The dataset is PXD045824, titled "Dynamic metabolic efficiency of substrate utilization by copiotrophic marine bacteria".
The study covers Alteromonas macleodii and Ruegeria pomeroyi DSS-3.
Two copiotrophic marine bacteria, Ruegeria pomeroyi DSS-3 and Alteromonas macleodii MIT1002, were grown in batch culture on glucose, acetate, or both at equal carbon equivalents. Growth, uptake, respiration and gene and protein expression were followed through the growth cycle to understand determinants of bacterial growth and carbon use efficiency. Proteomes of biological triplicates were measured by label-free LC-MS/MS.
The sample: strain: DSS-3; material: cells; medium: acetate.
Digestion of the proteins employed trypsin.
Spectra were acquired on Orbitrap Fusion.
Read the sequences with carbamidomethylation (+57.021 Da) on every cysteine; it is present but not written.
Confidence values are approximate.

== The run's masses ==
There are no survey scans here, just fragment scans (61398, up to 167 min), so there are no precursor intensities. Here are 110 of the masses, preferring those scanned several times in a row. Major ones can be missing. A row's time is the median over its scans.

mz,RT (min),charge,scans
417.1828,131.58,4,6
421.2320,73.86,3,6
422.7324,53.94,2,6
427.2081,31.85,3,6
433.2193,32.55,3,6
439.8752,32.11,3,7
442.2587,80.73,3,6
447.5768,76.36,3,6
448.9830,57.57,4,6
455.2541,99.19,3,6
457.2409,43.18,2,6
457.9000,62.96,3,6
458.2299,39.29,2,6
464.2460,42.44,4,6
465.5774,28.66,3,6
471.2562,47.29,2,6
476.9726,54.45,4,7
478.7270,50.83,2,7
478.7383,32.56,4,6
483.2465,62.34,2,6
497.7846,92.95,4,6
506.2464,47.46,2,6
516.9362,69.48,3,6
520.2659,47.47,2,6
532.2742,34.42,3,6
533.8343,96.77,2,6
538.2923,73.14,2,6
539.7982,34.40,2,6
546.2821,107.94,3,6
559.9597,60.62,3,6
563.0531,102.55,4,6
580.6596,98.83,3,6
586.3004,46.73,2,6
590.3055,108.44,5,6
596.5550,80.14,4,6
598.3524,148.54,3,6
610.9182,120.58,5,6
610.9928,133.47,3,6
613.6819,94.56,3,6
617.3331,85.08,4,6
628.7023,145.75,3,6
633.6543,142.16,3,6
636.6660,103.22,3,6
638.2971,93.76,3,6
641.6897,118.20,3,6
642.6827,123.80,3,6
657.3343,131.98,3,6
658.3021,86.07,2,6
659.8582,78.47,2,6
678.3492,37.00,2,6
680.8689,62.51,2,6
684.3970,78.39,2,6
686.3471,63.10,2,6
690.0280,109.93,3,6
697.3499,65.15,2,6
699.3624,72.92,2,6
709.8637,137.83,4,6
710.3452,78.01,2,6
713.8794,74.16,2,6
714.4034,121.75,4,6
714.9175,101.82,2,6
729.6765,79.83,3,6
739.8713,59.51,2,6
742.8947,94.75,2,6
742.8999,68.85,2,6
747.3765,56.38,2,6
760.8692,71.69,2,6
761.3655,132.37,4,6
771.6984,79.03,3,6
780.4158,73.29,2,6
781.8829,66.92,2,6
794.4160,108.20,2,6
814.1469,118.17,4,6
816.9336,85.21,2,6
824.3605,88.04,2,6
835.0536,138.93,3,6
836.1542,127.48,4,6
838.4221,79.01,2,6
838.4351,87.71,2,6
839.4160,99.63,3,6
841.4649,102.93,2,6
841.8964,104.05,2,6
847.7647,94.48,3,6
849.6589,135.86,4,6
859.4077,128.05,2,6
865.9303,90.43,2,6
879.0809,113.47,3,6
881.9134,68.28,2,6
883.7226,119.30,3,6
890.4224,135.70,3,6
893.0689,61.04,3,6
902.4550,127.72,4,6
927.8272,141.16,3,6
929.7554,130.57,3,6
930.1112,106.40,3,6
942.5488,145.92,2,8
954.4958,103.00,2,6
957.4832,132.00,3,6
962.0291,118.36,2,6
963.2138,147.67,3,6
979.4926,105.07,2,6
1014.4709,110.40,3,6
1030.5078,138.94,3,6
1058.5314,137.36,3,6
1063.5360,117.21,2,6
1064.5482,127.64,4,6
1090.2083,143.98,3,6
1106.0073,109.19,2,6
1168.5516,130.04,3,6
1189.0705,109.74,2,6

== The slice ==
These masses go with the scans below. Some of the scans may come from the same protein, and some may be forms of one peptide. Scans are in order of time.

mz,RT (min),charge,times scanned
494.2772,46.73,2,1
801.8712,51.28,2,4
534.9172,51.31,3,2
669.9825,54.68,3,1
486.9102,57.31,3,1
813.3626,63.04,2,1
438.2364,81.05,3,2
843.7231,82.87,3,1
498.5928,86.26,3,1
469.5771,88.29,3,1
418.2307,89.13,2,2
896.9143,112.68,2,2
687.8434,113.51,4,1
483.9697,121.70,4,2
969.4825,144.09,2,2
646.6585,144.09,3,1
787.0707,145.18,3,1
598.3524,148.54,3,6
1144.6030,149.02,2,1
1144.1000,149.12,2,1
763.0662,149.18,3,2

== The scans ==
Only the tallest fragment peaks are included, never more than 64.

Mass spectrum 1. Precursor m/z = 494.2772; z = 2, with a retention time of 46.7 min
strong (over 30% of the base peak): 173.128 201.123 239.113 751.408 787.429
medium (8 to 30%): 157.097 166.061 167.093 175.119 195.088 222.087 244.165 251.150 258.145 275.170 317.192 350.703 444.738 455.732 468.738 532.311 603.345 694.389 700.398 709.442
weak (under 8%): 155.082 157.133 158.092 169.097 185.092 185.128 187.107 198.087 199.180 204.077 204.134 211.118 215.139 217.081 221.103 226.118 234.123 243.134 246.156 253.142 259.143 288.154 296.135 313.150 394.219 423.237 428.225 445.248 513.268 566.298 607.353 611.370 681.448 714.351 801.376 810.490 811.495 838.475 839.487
Fragment matches: 204.13 (y2), 275.17 (y3), 532.31 (y6), 603.35 (y7), 700.40 (y8), 350.70 (y8++), 787.43 (y9), 394.22 (y9++), 201.12 (b2), 288.15 (b3), 513.27 (b6), 187.11 (y2-NH3), 258.15 (y3-NH3), 173.13 (a2), 226.12 (internal PAG), 313.15 (internal SPAG)
Candidate peptides: {"TVSPAGSLAGK": 0.99}
Source protein: Regulatory protein VirG (SPOA0357, Q5LKM4)
Another precursor seems to contribute: THGSALFTR (2+), giving 175.12 (y1), 239.11 (b2), 296.14 (b3), 423.24 (y3), 607.35 (y5), 694.39 (y6), 714.35 (b7), 751.41 (y7)

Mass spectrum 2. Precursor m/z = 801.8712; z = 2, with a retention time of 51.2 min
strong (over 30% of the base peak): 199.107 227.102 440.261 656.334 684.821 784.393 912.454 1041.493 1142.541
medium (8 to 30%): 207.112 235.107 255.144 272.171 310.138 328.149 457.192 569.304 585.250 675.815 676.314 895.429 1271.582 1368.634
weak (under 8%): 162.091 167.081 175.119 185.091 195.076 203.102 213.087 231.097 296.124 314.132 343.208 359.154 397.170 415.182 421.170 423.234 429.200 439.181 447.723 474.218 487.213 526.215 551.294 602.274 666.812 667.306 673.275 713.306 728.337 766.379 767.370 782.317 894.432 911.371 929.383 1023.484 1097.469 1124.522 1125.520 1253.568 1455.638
Fragment matches: 175.12 (y1), 272.17 (y2), 343.21 (y3), 440.26 (y4), 569.30 (y5), 656.33 (y6), 784.39 (y7), 912.45 (y8), 1041.49 (y9), 1142.54 (y10), 1271.58 (y11), 1368.63 (y12), 684.82 (y12++), 728.34 (y13++), 235.11 (b2), 255.14 (y2-NH3), 423.23 (y4-NH3), 551.29 (y5-H2O), 766.38 (y7-H2O), 767.37 (y7-NH3), 895.43 (y8-NH3), 447.72 (y8-H2O++), 1023.48 (y9-H2O), 1124.52 (y10-H2O), 1125.52 (y10-NH3), 1253.57 (y11-H2O), 675.82 (y12-H2O++), 676.31 (y12-NH3++), 673.28 (b6-H2O), 207.11 (a2), 167.08 (internal SP-H2O), 185.09 (internal SP), 199.11 (internal PE-CO), 203.10 (internal ET-CO), 213.09 (internal ET-H2O), 227.10 (internal PE), 231.10 (internal ET), 296.12 (internal SPE-H2O), 310.14 (internal PET-H2O), 314.13 (internal SPE), 328.15 (internal PET), 359.15 (internal TEQ), 415.18 (internal SPET), 457.19 (internal PETE), 487.21 (internal TEQQ), 585.25 (internal PETEQ), 713.31 (internal PETEQQ)
Candidate peptides: {"FSPETEQQSEPAPR": 0.99}
Source protein: 5-bromo-4-chloroindolyl phosphate hydrolysis protein (SPO2985, Q5LP65)

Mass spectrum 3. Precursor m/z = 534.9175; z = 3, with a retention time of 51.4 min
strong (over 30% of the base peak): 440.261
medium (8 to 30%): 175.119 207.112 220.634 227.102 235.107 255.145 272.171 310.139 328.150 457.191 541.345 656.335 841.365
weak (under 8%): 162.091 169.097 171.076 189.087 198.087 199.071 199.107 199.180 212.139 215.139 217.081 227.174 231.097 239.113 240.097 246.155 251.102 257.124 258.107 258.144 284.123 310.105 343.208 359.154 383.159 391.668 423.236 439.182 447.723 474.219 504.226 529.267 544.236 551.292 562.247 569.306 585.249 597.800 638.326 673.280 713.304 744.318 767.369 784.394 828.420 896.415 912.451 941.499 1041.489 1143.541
The same neutral mass as scan 2, in a different charge state and at about the same time. Shared peaks include that scan's y2, y3, y4, y5, y6, y7, y8 and y9.
Fragment matches: 175.12 (y1), 272.17 (y2), 343.21 (y3), 440.26 (y4), 220.63 (y4++), 569.31 (y5), 656.34 (y6), 784.39 (y7), 912.45 (y8), 1041.49 (y9), 235.11 (b2), 562.25 (b5), 255.15 (y2-NH3), 423.24 (y4-NH3), 551.29 (y5-H2O), 638.33 (y6-H2O), 767.37 (y7-NH3), 447.72 (y8-H2O++), 544.24 (b5-H2O), 673.28 (b6-H2O), 207.11 (a2), 169.10 (internal PA), 189.09 (internal SE-CO), 199.07 (internal SE-H2O), 199.11 (internal PE-CO), 217.08 (internal SE), 227.10 (internal PE), 231.10 (internal ET), 240.10 (internal EQ-H2O), 257.12 (internal QQ), 258.11 (internal EQ), 310.14 (internal PET-H2O), 328.15 (internal PET), 359.15 (internal TEQ), 457.19 (internal PETE), 585.25 (internal PETEQ), 713.30 (internal PETEQQ)
Candidate peptides: {"FSPETEQQSEPAPR": 0.99}
Source protein: 5-bromo-4-chloroindolyl phosphate hydrolysis protein (SPO2985, Q5LP65)

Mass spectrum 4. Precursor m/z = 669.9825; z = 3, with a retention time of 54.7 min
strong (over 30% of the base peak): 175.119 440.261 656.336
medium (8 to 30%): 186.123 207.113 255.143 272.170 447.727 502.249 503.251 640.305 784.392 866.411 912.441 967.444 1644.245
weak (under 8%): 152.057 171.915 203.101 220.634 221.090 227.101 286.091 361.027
Compared with scan 3, the neutral mass is about 405.19 Da heavier. Shared peaks include that scan's y1, y2, y4, y4++, y6, y7 and y8. Shifted by that mass: scan 3's b2 to 640.31 (b6 here), b5 to 967.44 (b9 here).
Fragment matches: 175.12 (y1), 272.17 (y2), 440.26 (y4), 220.63 (y4++), 656.34 (y6), 784.39 (y7), 912.44 (y8), 221.09 (b2), 640.31 (b6), 866.41 (b8), 967.44 (b9), 255.14 (y2-NH3), 447.73 (y8-H2O++), 186.12 (internal GK), 227.10 (internal PE)
Candidate peptides: {"YGGKFSPETEQQSEPAPR": 0.99}
Source protein: 5-bromo-4-chloroindolyl phosphate hydrolysis protein (SPO2985, Q5LP65)

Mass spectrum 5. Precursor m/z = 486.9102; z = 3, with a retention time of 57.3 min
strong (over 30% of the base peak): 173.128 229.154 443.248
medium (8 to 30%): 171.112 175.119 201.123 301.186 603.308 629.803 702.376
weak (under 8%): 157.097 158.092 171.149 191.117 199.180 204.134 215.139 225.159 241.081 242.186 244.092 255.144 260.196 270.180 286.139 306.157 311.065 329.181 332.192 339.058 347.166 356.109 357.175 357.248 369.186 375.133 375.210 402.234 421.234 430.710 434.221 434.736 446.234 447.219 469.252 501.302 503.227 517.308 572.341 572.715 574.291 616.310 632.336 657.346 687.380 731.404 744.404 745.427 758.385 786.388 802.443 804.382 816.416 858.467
Fragment matches: 175.12 (y1), 517.31 (y5), 632.34 (y6), 443.25 (y8++), 629.80 (y11++), 201.12 (b2), 158.09 (y1-NH3), 434.74 (y8-NH3++), 173.13 (a2), 215.14 (internal LT), 369.19 (internal DPR)
Candidate peptides: {"TVEEDPRDLTGAR": 0.90}
Source protein: 5-bromo-4-chloroindolyl phosphate hydrolysis protein (SPO2985, Q5LP65)
Another precursor seems to contribute: GVELQVGDR (2+), giving 157.10 (b2), 286.14 (b3), 347.17 (y3), 446.23 (y4), 574.29 (y5), 687.38 (y6), 816.42 (y7)

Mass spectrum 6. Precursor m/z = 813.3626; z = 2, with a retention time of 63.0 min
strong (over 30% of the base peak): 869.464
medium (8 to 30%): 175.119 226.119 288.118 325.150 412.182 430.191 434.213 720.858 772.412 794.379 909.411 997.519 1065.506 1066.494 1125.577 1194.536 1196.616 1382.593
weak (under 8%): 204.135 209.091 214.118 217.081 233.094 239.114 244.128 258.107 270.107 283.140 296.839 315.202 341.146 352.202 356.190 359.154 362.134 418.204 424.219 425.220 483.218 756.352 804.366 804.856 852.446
Fragment matches: 175.12 (y1), 418.20 (y3), 794.38 (y6), 909.41 (y7), 1194.54 (y10), 1382.59 (y12), 244.13 (b2), 226.12 (b2-H2O), 283.14 (b3-H2O), 804.37 (p-H2O++), 804.86 (p-NH3++)
Candidate peptides: {"DKGMEGVDTFQQDR": 0.99}
Source protein: 5-bromo-4-chloroindolyl phosphate hydrolysis protein (SPO2985, Q5LP65)

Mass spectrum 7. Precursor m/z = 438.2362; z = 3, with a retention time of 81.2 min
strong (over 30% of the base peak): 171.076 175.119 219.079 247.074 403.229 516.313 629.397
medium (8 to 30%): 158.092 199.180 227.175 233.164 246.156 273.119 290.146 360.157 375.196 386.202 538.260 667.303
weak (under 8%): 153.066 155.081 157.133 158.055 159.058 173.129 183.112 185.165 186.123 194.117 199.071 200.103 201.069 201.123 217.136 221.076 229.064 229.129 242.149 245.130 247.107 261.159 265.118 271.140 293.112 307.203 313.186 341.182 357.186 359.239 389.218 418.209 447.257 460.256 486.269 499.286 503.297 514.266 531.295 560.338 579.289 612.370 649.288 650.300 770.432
Fragment matches: -
Candidate peptides: unidentified

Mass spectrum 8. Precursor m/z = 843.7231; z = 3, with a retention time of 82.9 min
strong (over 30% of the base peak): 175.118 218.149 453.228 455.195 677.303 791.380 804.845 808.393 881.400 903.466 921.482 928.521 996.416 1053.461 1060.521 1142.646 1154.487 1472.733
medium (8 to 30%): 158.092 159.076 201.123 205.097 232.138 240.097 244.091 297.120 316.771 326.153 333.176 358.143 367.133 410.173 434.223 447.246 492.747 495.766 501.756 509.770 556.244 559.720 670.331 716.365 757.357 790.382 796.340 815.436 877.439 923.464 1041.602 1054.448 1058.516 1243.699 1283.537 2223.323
Fragment matches: 218.15 (y2), 333.18 (y3), 434.22 (y4), 677.30 (y6), 881.40 (y8), 996.42 (y9), 1053.46 (y10), 1154.49 (y11), 1283.54 (y12), 804.85 (y15++), 808.39 (b8), 921.48 (b9), 509.77 (b10++), 201.12 (y2-NH3), 796.34 (y15-NH3++), 790.38 (b8-H2O), 791.38 (b8-NH3), 903.47 (b9-H2O), 159.08 (internal TG), 205.10 (internal GF), 244.09 (internal EN), 326.15 (internal PPM), 358.14 (internal PME), 455.20 (internal PPME), 556.24 (internal PPMET)
Candidate peptides: {"LGVENGHTLPPMETGDGFDQTDAK": 0.99}
Source protein: Glutamine synthetase family protein (SPO0765, Q5LVD7)

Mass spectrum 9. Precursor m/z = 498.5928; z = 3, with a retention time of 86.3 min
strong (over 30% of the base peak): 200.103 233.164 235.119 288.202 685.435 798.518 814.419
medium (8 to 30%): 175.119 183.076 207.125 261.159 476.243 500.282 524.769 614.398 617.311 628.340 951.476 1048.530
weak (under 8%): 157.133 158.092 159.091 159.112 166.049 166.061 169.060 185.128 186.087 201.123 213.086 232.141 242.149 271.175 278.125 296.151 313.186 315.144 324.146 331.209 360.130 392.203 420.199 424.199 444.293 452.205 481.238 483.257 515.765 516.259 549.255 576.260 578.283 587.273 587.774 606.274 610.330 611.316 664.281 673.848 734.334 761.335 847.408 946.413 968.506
Fragment matches: 175.12 (y1), 288.20 (y2), 500.28 (y4), 628.34 (y5), 814.42 (y6), 951.48 (y7), 476.24 (y7++), 1048.53 (y8), 524.77 (y8++), 617.31 (y10++), 673.85 (y11++), 261.16 (b2), 158.09 (y1-NH3), 271.18 (y2-NH3), 483.26 (y4-NH3), 610.33 (y5-H2O), 611.32 (y5-NH3), 515.77 (y8-H2O++), 516.26 (y8-NH3++), 233.16 (a2), 157.13 (internal LA-CO), 185.13 (internal LA), 186.09 (internal AN), 207.13 (internal PH-CO), 213.09 (internal PD), 235.12 (internal PH), 296.15 (internal HW-CO), 315.14 (internal WQ), 324.15 (internal HW), 420.20 (internal ANPH), 452.21 (internal HWQ), 549.26 (internal PHWQ), 761.34 (internal PHWQPD), 159.09 (immonium W)
Candidate peptides: {"FLANPHWQPDLR": 0.99}
Source protein: Nucleotide-binding protein SPO0713 (SPO0713, Q5LVI8)
Another precursor seems to contribute: AQIAGLLVGR (2+), giving 200.10 (b2), 232.14 (y2), 313.19 (b3), 331.21 (y3), 444.29 (y4), 614.40 (y6), 685.44 (y7), 798.52 (y8)

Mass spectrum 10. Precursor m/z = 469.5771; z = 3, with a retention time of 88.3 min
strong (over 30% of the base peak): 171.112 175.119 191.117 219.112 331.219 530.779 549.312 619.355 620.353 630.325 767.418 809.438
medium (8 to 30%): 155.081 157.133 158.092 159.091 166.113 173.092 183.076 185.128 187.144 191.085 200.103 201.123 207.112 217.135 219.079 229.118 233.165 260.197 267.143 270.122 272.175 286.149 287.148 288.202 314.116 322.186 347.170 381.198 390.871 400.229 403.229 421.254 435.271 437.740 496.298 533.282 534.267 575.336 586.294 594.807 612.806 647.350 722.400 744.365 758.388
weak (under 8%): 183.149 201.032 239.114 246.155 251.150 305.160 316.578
Fragment matches: 175.12 (y1), 331.22 (y2), 166.11 (y2++), 533.28 (y4), 267.14 (y4++), 381.20 (y6++), 437.74 (y7++), 530.78 (y8++), 594.81 (y9++), 630.33 (y10++), 219.11 (b2), 347.17 (b3), 158.09 (y1-NH3), 744.37 (y6-NH3), 586.29 (y9-NH3++), 191.12 (a2), 159.09 (immonium W)
Candidate peptides: {"FAQWILDSDRR": 0.99}
Source protein: Regulatory protein VirG (SPOA0357, Q5LKM4)

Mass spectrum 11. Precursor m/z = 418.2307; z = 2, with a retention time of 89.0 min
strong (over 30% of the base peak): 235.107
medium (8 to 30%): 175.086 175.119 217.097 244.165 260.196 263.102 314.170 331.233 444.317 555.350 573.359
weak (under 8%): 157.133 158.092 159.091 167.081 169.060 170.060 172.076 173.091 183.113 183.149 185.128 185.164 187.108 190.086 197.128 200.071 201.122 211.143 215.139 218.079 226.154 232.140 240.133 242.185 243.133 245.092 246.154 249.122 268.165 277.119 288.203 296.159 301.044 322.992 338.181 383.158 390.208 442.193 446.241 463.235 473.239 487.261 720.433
Fragment matches: 260.20 (y2), 331.23 (y3), 444.32 (y4), 573.36 (y5), 720.43 (y6), 263.10 (b2), 242.19 (y2-H2O), 555.35 (y5-H2O), 245.09 (b2-H2O), 235.11 (a2), 157.13 (internal LA-CO), 185.13 (internal LA), 215.14 (internal EL-CO), 243.13 (internal EL), 249.12 (internal FE-CO), 277.12 (internal FE), 296.16 (internal ELA-H2O), 314.17 (internal ELA)
Candidate peptides: {"DFELALK": 0.99}
Source protein: Uncharacterized protein (HW564_20370, A0A850LML1)

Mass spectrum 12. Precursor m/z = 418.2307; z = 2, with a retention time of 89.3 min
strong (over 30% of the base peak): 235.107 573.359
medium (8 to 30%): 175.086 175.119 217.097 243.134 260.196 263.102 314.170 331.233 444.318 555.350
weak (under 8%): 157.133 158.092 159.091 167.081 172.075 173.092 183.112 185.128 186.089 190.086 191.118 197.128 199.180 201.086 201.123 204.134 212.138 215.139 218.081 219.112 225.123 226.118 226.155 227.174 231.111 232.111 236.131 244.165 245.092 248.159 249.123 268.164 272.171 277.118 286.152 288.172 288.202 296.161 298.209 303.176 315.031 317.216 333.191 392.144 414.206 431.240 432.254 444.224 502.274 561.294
The same precursor as scan 11 and at about the same time. Shared peaks include scan 11's b2, y2, y3, y4 and y5.
Fragment matches: 260.20 (y2), 331.23 (y3), 444.32 (y4), 573.36 (y5), 263.10 (b2), 392.14 (b3), 555.35 (y5-H2O), 245.09 (b2-H2O), 235.11 (a2), 157.13 (internal LA-CO), 185.13 (internal LA), 215.14 (internal EL-CO), 225.12 (internal EL-H2O), 243.13 (internal EL), 249.12 (internal FE-CO), 277.12 (internal FE), 296.16 (internal ELA-H2O), 298.21 (internal LAL), 314.17 (internal ELA)
Candidate peptides: {"DFELALK": 0.95}
Source protein: Uncharacterized protein (HW564_20370, A0A850LML1)

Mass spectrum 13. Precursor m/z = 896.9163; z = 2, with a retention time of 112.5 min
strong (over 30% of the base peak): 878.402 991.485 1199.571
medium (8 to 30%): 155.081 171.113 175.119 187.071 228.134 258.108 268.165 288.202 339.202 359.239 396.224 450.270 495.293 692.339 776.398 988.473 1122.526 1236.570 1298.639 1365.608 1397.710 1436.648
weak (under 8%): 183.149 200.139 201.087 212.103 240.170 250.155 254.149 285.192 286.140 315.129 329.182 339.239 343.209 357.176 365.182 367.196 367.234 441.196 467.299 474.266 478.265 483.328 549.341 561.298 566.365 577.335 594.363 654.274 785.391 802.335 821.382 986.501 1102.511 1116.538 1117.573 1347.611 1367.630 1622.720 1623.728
Fragment matches: 175.12 (y1), 288.20 (y2), 359.24 (y3), 474.27 (y4), 561.30 (y5), 692.34 (y6), 821.38 (y7), 878.40 (y8), 991.49 (y9), 1122.53 (y10), 1236.57 (y11), 1365.61 (y12), 1436.65 (y13), 1622.72 (y15), 171.11 (b2), 228.13 (b3), 357.18 (b4), 802.34 (b8), 1347.61 (y12-H2O), 654.27 (b7-NH3), 200.14 (a3), 329.18 (a4), 187.07 (internal GE), 201.09 (internal EA), 258.11 (internal GEA), 286.14 (internal VGE), 315.13 (internal AEN), 1623.73 (y15 isotope)
Candidate peptides: {"AVGEAENMLGEMSDAIR": 0.99}
Source protein: 5-bromo-4-chloroindolyl phosphate hydrolysis protein (SPO2985, Q5LP65)
Another precursor seems to contribute: GPLQVVPNPDEVMEIR (2+), giving 155.08 (b2), 268.17 (b3), 396.22 (b4), 495.29 (b5), 594.36 (b6), 776.40 (y6), 988.47 (y8), 1102.51 (y9), 1199.57 (y10), 1298.64 (y11), 1397.71 (y12)

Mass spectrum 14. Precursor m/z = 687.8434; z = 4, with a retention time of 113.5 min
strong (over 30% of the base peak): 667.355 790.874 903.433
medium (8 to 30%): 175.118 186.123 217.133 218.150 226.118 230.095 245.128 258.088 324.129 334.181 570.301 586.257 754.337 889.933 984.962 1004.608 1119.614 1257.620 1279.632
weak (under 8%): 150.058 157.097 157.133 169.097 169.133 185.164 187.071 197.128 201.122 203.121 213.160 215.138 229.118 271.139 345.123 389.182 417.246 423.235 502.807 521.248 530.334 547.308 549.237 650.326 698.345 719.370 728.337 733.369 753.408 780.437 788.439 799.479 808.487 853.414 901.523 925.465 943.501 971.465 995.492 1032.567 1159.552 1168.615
Fragment matches: 175.12 (y1), 423.24 (y3), 570.30 (y4), 667.36 (y5), 334.18 (y5++), 780.44 (y6), 943.50 (y7), 1168.62 (y9), 586.26 (b6), 853.41 (b9), 995.49 (b11), 1257.62 (b13), 790.87 (b16++), 903.43 (b18++), 984.96 (b19++), 650.33 (y5-NH3), 169.10 (internal PA), 187.07 (internal AD), 217.13 (internal PF-CO), 226.12 (internal PQ), 245.13 (internal PF), 324.13 (internal HAD), 389.18 (internal PQY)
Candidate peptides: {"AADGRDPAVAAYVHADPQYLPFFTR": 0.99}
Source protein: Nucleotide-binding protein SPO0713 (SPO0713, Q5LVI8)

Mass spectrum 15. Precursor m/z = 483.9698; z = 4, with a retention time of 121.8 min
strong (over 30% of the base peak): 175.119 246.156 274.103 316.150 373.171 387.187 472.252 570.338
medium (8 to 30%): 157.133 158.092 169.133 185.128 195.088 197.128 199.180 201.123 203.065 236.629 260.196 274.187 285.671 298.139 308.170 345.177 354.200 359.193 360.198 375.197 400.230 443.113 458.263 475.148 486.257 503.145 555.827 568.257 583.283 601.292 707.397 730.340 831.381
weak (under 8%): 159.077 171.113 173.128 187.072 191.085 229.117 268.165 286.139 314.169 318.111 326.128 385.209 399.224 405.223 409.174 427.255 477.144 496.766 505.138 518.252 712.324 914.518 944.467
Fragment matches: -
Candidate peptides: unidentified

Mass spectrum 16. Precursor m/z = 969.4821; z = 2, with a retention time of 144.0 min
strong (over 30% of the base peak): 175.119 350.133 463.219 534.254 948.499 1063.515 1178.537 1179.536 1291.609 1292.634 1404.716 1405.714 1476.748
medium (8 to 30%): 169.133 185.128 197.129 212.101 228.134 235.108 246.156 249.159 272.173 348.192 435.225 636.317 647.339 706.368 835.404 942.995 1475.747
Fragment matches: 175.12 (y1), 246.16 (y2), 706.37 (y6), 835.40 (y7), 948.50 (y8), 1063.52 (y9), 1178.54 (y10), 1404.72 (y12), 1475.75 (y13), 350.13 (b3), 463.22 (b4), 534.25 (b5), 647.34 (b6), 435.23 (a4), 185.13 (internal LA), 348.19 (internal YLA), 1179.54 (y10 isotope), 1405.71 (y12 isotope), 1476.75 (y13 isotope)
Candidate peptides: {"ADYLALLDDLEQNFAAR": 0.99}
Source protein: 5-bromo-4-chloroindolyl phosphate hydrolysis protein (SPO2985, Q5LP65)

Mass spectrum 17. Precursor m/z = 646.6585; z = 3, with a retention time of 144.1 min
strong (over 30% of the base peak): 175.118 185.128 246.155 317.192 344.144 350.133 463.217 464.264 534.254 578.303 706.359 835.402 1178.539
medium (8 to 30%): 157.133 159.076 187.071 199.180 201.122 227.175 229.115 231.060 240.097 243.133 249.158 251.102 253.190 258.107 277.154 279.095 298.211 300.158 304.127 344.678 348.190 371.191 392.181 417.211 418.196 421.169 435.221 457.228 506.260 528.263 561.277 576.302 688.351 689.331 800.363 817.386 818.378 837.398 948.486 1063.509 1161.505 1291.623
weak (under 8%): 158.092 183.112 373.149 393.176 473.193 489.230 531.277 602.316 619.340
Same neutral mass as scan 16, at another charge and at about the same time. The peaks in common include scan 16's b5, y1, y2, y6, y7, y8, y9 and y10.
Fragment matches: 175.12 (y1), 246.16 (y2), 317.19 (y3), 464.26 (y4), 578.30 (y5), 706.36 (y6), 835.40 (y7), 948.49 (y8), 1063.51 (y9), 1178.54 (y10), 1291.62 (y11), 187.07 (b2), 350.13 (b3), 463.22 (b4), 534.25 (b5), 158.09 (y1-NH3), 561.28 (y5-NH3), 689.33 (y6-NH3), 817.39 (y7-H2O), 818.38 (y7-NH3), 1161.51 (y10-NH3), 159.08 (a2), 435.22 (a4), 506.26 (a5), 157.13 (internal LA-CO), 185.13 (internal LA), 199.18 (internal LL-CO), 227.18 (internal LL), 231.06 (internal DD), 240.10 (internal EQ-H2O), 243.13 (internal LE), 249.16 (internal YL-CO), 251.10 (internal DY-CO), 258.11 (internal EQ), 277.15 (internal YL), 279.10 (internal DY), 298.21 (internal LAL), 344.14 (internal LDD), 348.19 (internal YLA), 371.19 (internal LEQ), 392.18 (internal DYL), 457.23 (internal LLDD)
Candidate peptides: {"ADYLALLDDLEQNFAAR": 0.99}
Source protein: 5-bromo-4-chloroindolyl phosphate hydrolysis protein (SPO2985, Q5LP65)

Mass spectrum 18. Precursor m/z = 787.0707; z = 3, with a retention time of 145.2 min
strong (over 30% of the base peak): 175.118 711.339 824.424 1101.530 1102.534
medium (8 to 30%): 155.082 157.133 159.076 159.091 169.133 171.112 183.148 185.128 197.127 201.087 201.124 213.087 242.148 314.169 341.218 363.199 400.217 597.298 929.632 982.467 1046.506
Fragment matches: -
Candidate peptides: no peptide assigned

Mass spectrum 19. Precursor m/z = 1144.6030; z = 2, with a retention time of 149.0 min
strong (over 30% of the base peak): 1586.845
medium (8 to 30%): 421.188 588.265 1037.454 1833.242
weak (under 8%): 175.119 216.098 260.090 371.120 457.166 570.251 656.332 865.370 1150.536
Fragment matches: 175.12 (y1), 421.19 (y3), 865.37 (y7), 1037.45 (y9), 1150.54 (y10), 1586.85 (y14), 588.27 (b6), 570.25 (b6-H2O), 216.10 (internal SQ)
Candidate peptides: {"LSQSGDIPILLLTALSEDMDR at M+1": 0.90}
Source protein: Regulatory protein VirG (SPOA0357, Q5LKM4)

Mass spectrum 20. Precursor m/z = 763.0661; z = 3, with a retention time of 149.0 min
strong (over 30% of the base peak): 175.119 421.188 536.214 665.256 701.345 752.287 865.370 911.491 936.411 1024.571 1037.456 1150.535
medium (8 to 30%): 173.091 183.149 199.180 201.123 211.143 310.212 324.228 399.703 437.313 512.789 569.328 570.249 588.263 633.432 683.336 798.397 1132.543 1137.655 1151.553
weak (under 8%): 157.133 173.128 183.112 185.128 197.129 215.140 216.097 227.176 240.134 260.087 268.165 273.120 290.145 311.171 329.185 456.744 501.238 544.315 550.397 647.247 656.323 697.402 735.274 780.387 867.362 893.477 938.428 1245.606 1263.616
Fragment matches: 175.12 (y1), 290.15 (y2), 421.19 (y3), 536.21 (y4), 665.26 (y5), 752.29 (y6), 865.37 (y7), 936.41 (y8), 1037.46 (y9), 1150.54 (y10), 1263.62 (y11), 201.12 (b2), 329.19 (b3), 588.26 (b6), 701.35 (b7), 798.40 (b8), 911.49 (b9), 1024.57 (b10), 1137.66 (b11), 273.12 (y2-NH3), 647.25 (y5-H2O), 1132.54 (y10-H2O), 1245.61 (y11-H2O), 183.11 (b2-H2O), 311.17 (b3-H2O), 570.25 (b6-H2O), 683.34 (b7-H2O), 780.39 (b8-H2O), 893.48 (b9-H2O), 173.13 (a2), 157.13 (internal AL-CO), 173.09 (internal TA), 183.15 (internal IP-CO), 185.13 (internal AL), 197.13 (internal LT-H2O), 199.18 (internal IL-CO), 211.14 (internal IP), 215.14 (internal LT), 216.10 (internal SQ), 227.18 (internal IL), 260.09 (internal SGD), 324.23 (internal IPI), 437.31 (internal IPIL), 550.40 (internal PILLL)
Candidate peptides: {"LSQSGDIPILLLTALSEDMDR": 0.99}
Source protein: Regulatory protein VirG (SPOA0357, Q5LKM4)

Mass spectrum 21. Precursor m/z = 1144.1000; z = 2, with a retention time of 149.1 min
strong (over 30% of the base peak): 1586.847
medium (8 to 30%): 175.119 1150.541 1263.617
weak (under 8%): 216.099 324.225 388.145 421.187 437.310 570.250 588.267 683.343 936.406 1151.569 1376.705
The same neutral mass as scan 20, in a different charge state and at about the same time. The peaks in common include that scan's b6, y1, y3, y8, y10 and y11.
Fragment matches: 175.12 (y1), 421.19 (y3), 936.41 (y8), 1150.54 (y10), 1263.62 (y11), 1376.71 (y12), 1586.85 (y14), 588.27 (b6), 570.25 (b6-H2O), 683.34 (b7-H2O), 216.10 (internal SQ), 324.23 (internal IPI), 388.15 (internal QSGD), 437.31 (internal IPIL)
Candidate peptides: {"LSQSGDIPILLLTALSEDMDR": 0.90}
Source protein: Regulatory protein VirG (SPOA0357, Q5LKM4)

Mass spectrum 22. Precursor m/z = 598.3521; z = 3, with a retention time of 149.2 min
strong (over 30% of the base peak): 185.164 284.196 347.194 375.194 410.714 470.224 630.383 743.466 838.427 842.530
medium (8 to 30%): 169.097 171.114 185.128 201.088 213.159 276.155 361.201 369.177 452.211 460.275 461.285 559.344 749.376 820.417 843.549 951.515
Fragment matches: -
Candidate peptides: unknown

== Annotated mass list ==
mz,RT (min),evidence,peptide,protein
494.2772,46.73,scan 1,TVSPAGSLAGK,Regulatory protein VirG (Q5LKM4)
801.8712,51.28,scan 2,FSPETEQQSEPAPR,5-bromo-4-chloroindolyl phosphate hydrolysis protein (Q5LP65)
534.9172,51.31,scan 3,FSPETEQQSEPAPR,5-bromo-4-chloroindolyl phosphate hydrolysis protein (Q5LP65)
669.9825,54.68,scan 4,YGGKFSPETEQQSEPAPR,5-bromo-4-chloroindolyl phosphate hydrolysis protein (Q5LP65)
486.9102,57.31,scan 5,TVEEDPRDLTGAR,5-bromo-4-chloroindolyl phosphate hydrolysis protein (Q5LP65)
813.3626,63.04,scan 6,DKGMEGVDTFQQDR,5-bromo-4-chloroindolyl phosphate hydrolysis protein (Q5LP65)
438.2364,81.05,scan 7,not assigned,-
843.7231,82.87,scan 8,LGVENGHTLPPMETGDGFDQTDAK,Glutamine synthetase family protein (Q5LVD7)
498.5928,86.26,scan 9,FLANPHWQPDLR,SPO0713
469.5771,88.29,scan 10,FAQWILDSDRR,Regulatory protein VirG (Q5LKM4)
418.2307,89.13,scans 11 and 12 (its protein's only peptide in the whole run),DFELALK,Uncharacterized protein (A0A850LML1) (rests on one peptide)
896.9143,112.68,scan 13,AVGEAENMLGEMSDAIR,5-bromo-4-chloroindolyl phosphate hydrolysis protein (Q5LP65)
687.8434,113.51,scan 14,AADGRDPAVAAYVHADPQYLPFFTR,SPO0713
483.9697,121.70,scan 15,not assigned,-
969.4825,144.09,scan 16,ADYLALLDDLEQNFAAR,5-bromo-4-chloroindolyl phosphate hydrolysis protein (Q5LP65)
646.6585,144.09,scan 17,ADYLALLDDLEQNFAAR,5-bromo-4-chloroindolyl phosphate hydrolysis protein (Q5LP65)
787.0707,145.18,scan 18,not assigned,-
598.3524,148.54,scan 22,not assigned,-
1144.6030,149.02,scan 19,LSQSGDIPILLLTALSEDMDR at M+1,Regulatory protein VirG (Q5LKM4)
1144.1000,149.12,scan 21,LSQSGDIPILLLTALSEDMDR,Regulatory protein VirG (Q5LKM4)
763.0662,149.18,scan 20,LSQSGDIPILLLTALSEDMDR,Regulatory protein VirG (Q5LKM4)

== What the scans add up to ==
- Scans 1, 10, 19, 20 and 21: 3 peptides of Regulatory protein VirG (SPOA0357, Q5LKM4). These scans cover residues 71-91, 126-136 and 140-150 of its 242 residues.
- Scans 2, 3, 4, 5, 6, 13, 16 and 17: 6 peptides of 5-bromo-4-chloroindolyl phosphate hydrolysis protein (SPO2985, Q5LP65). These scans cover residues 5-22, 152-165, 169-185, 209-221 and 252-268 of its 299 residues.
- Scans 9 and 14: 2 peptides of Nucleotide-binding protein SPO0713 (SPO0713, Q5LVI8). These scans cover residues 180-216 of its 284 residues.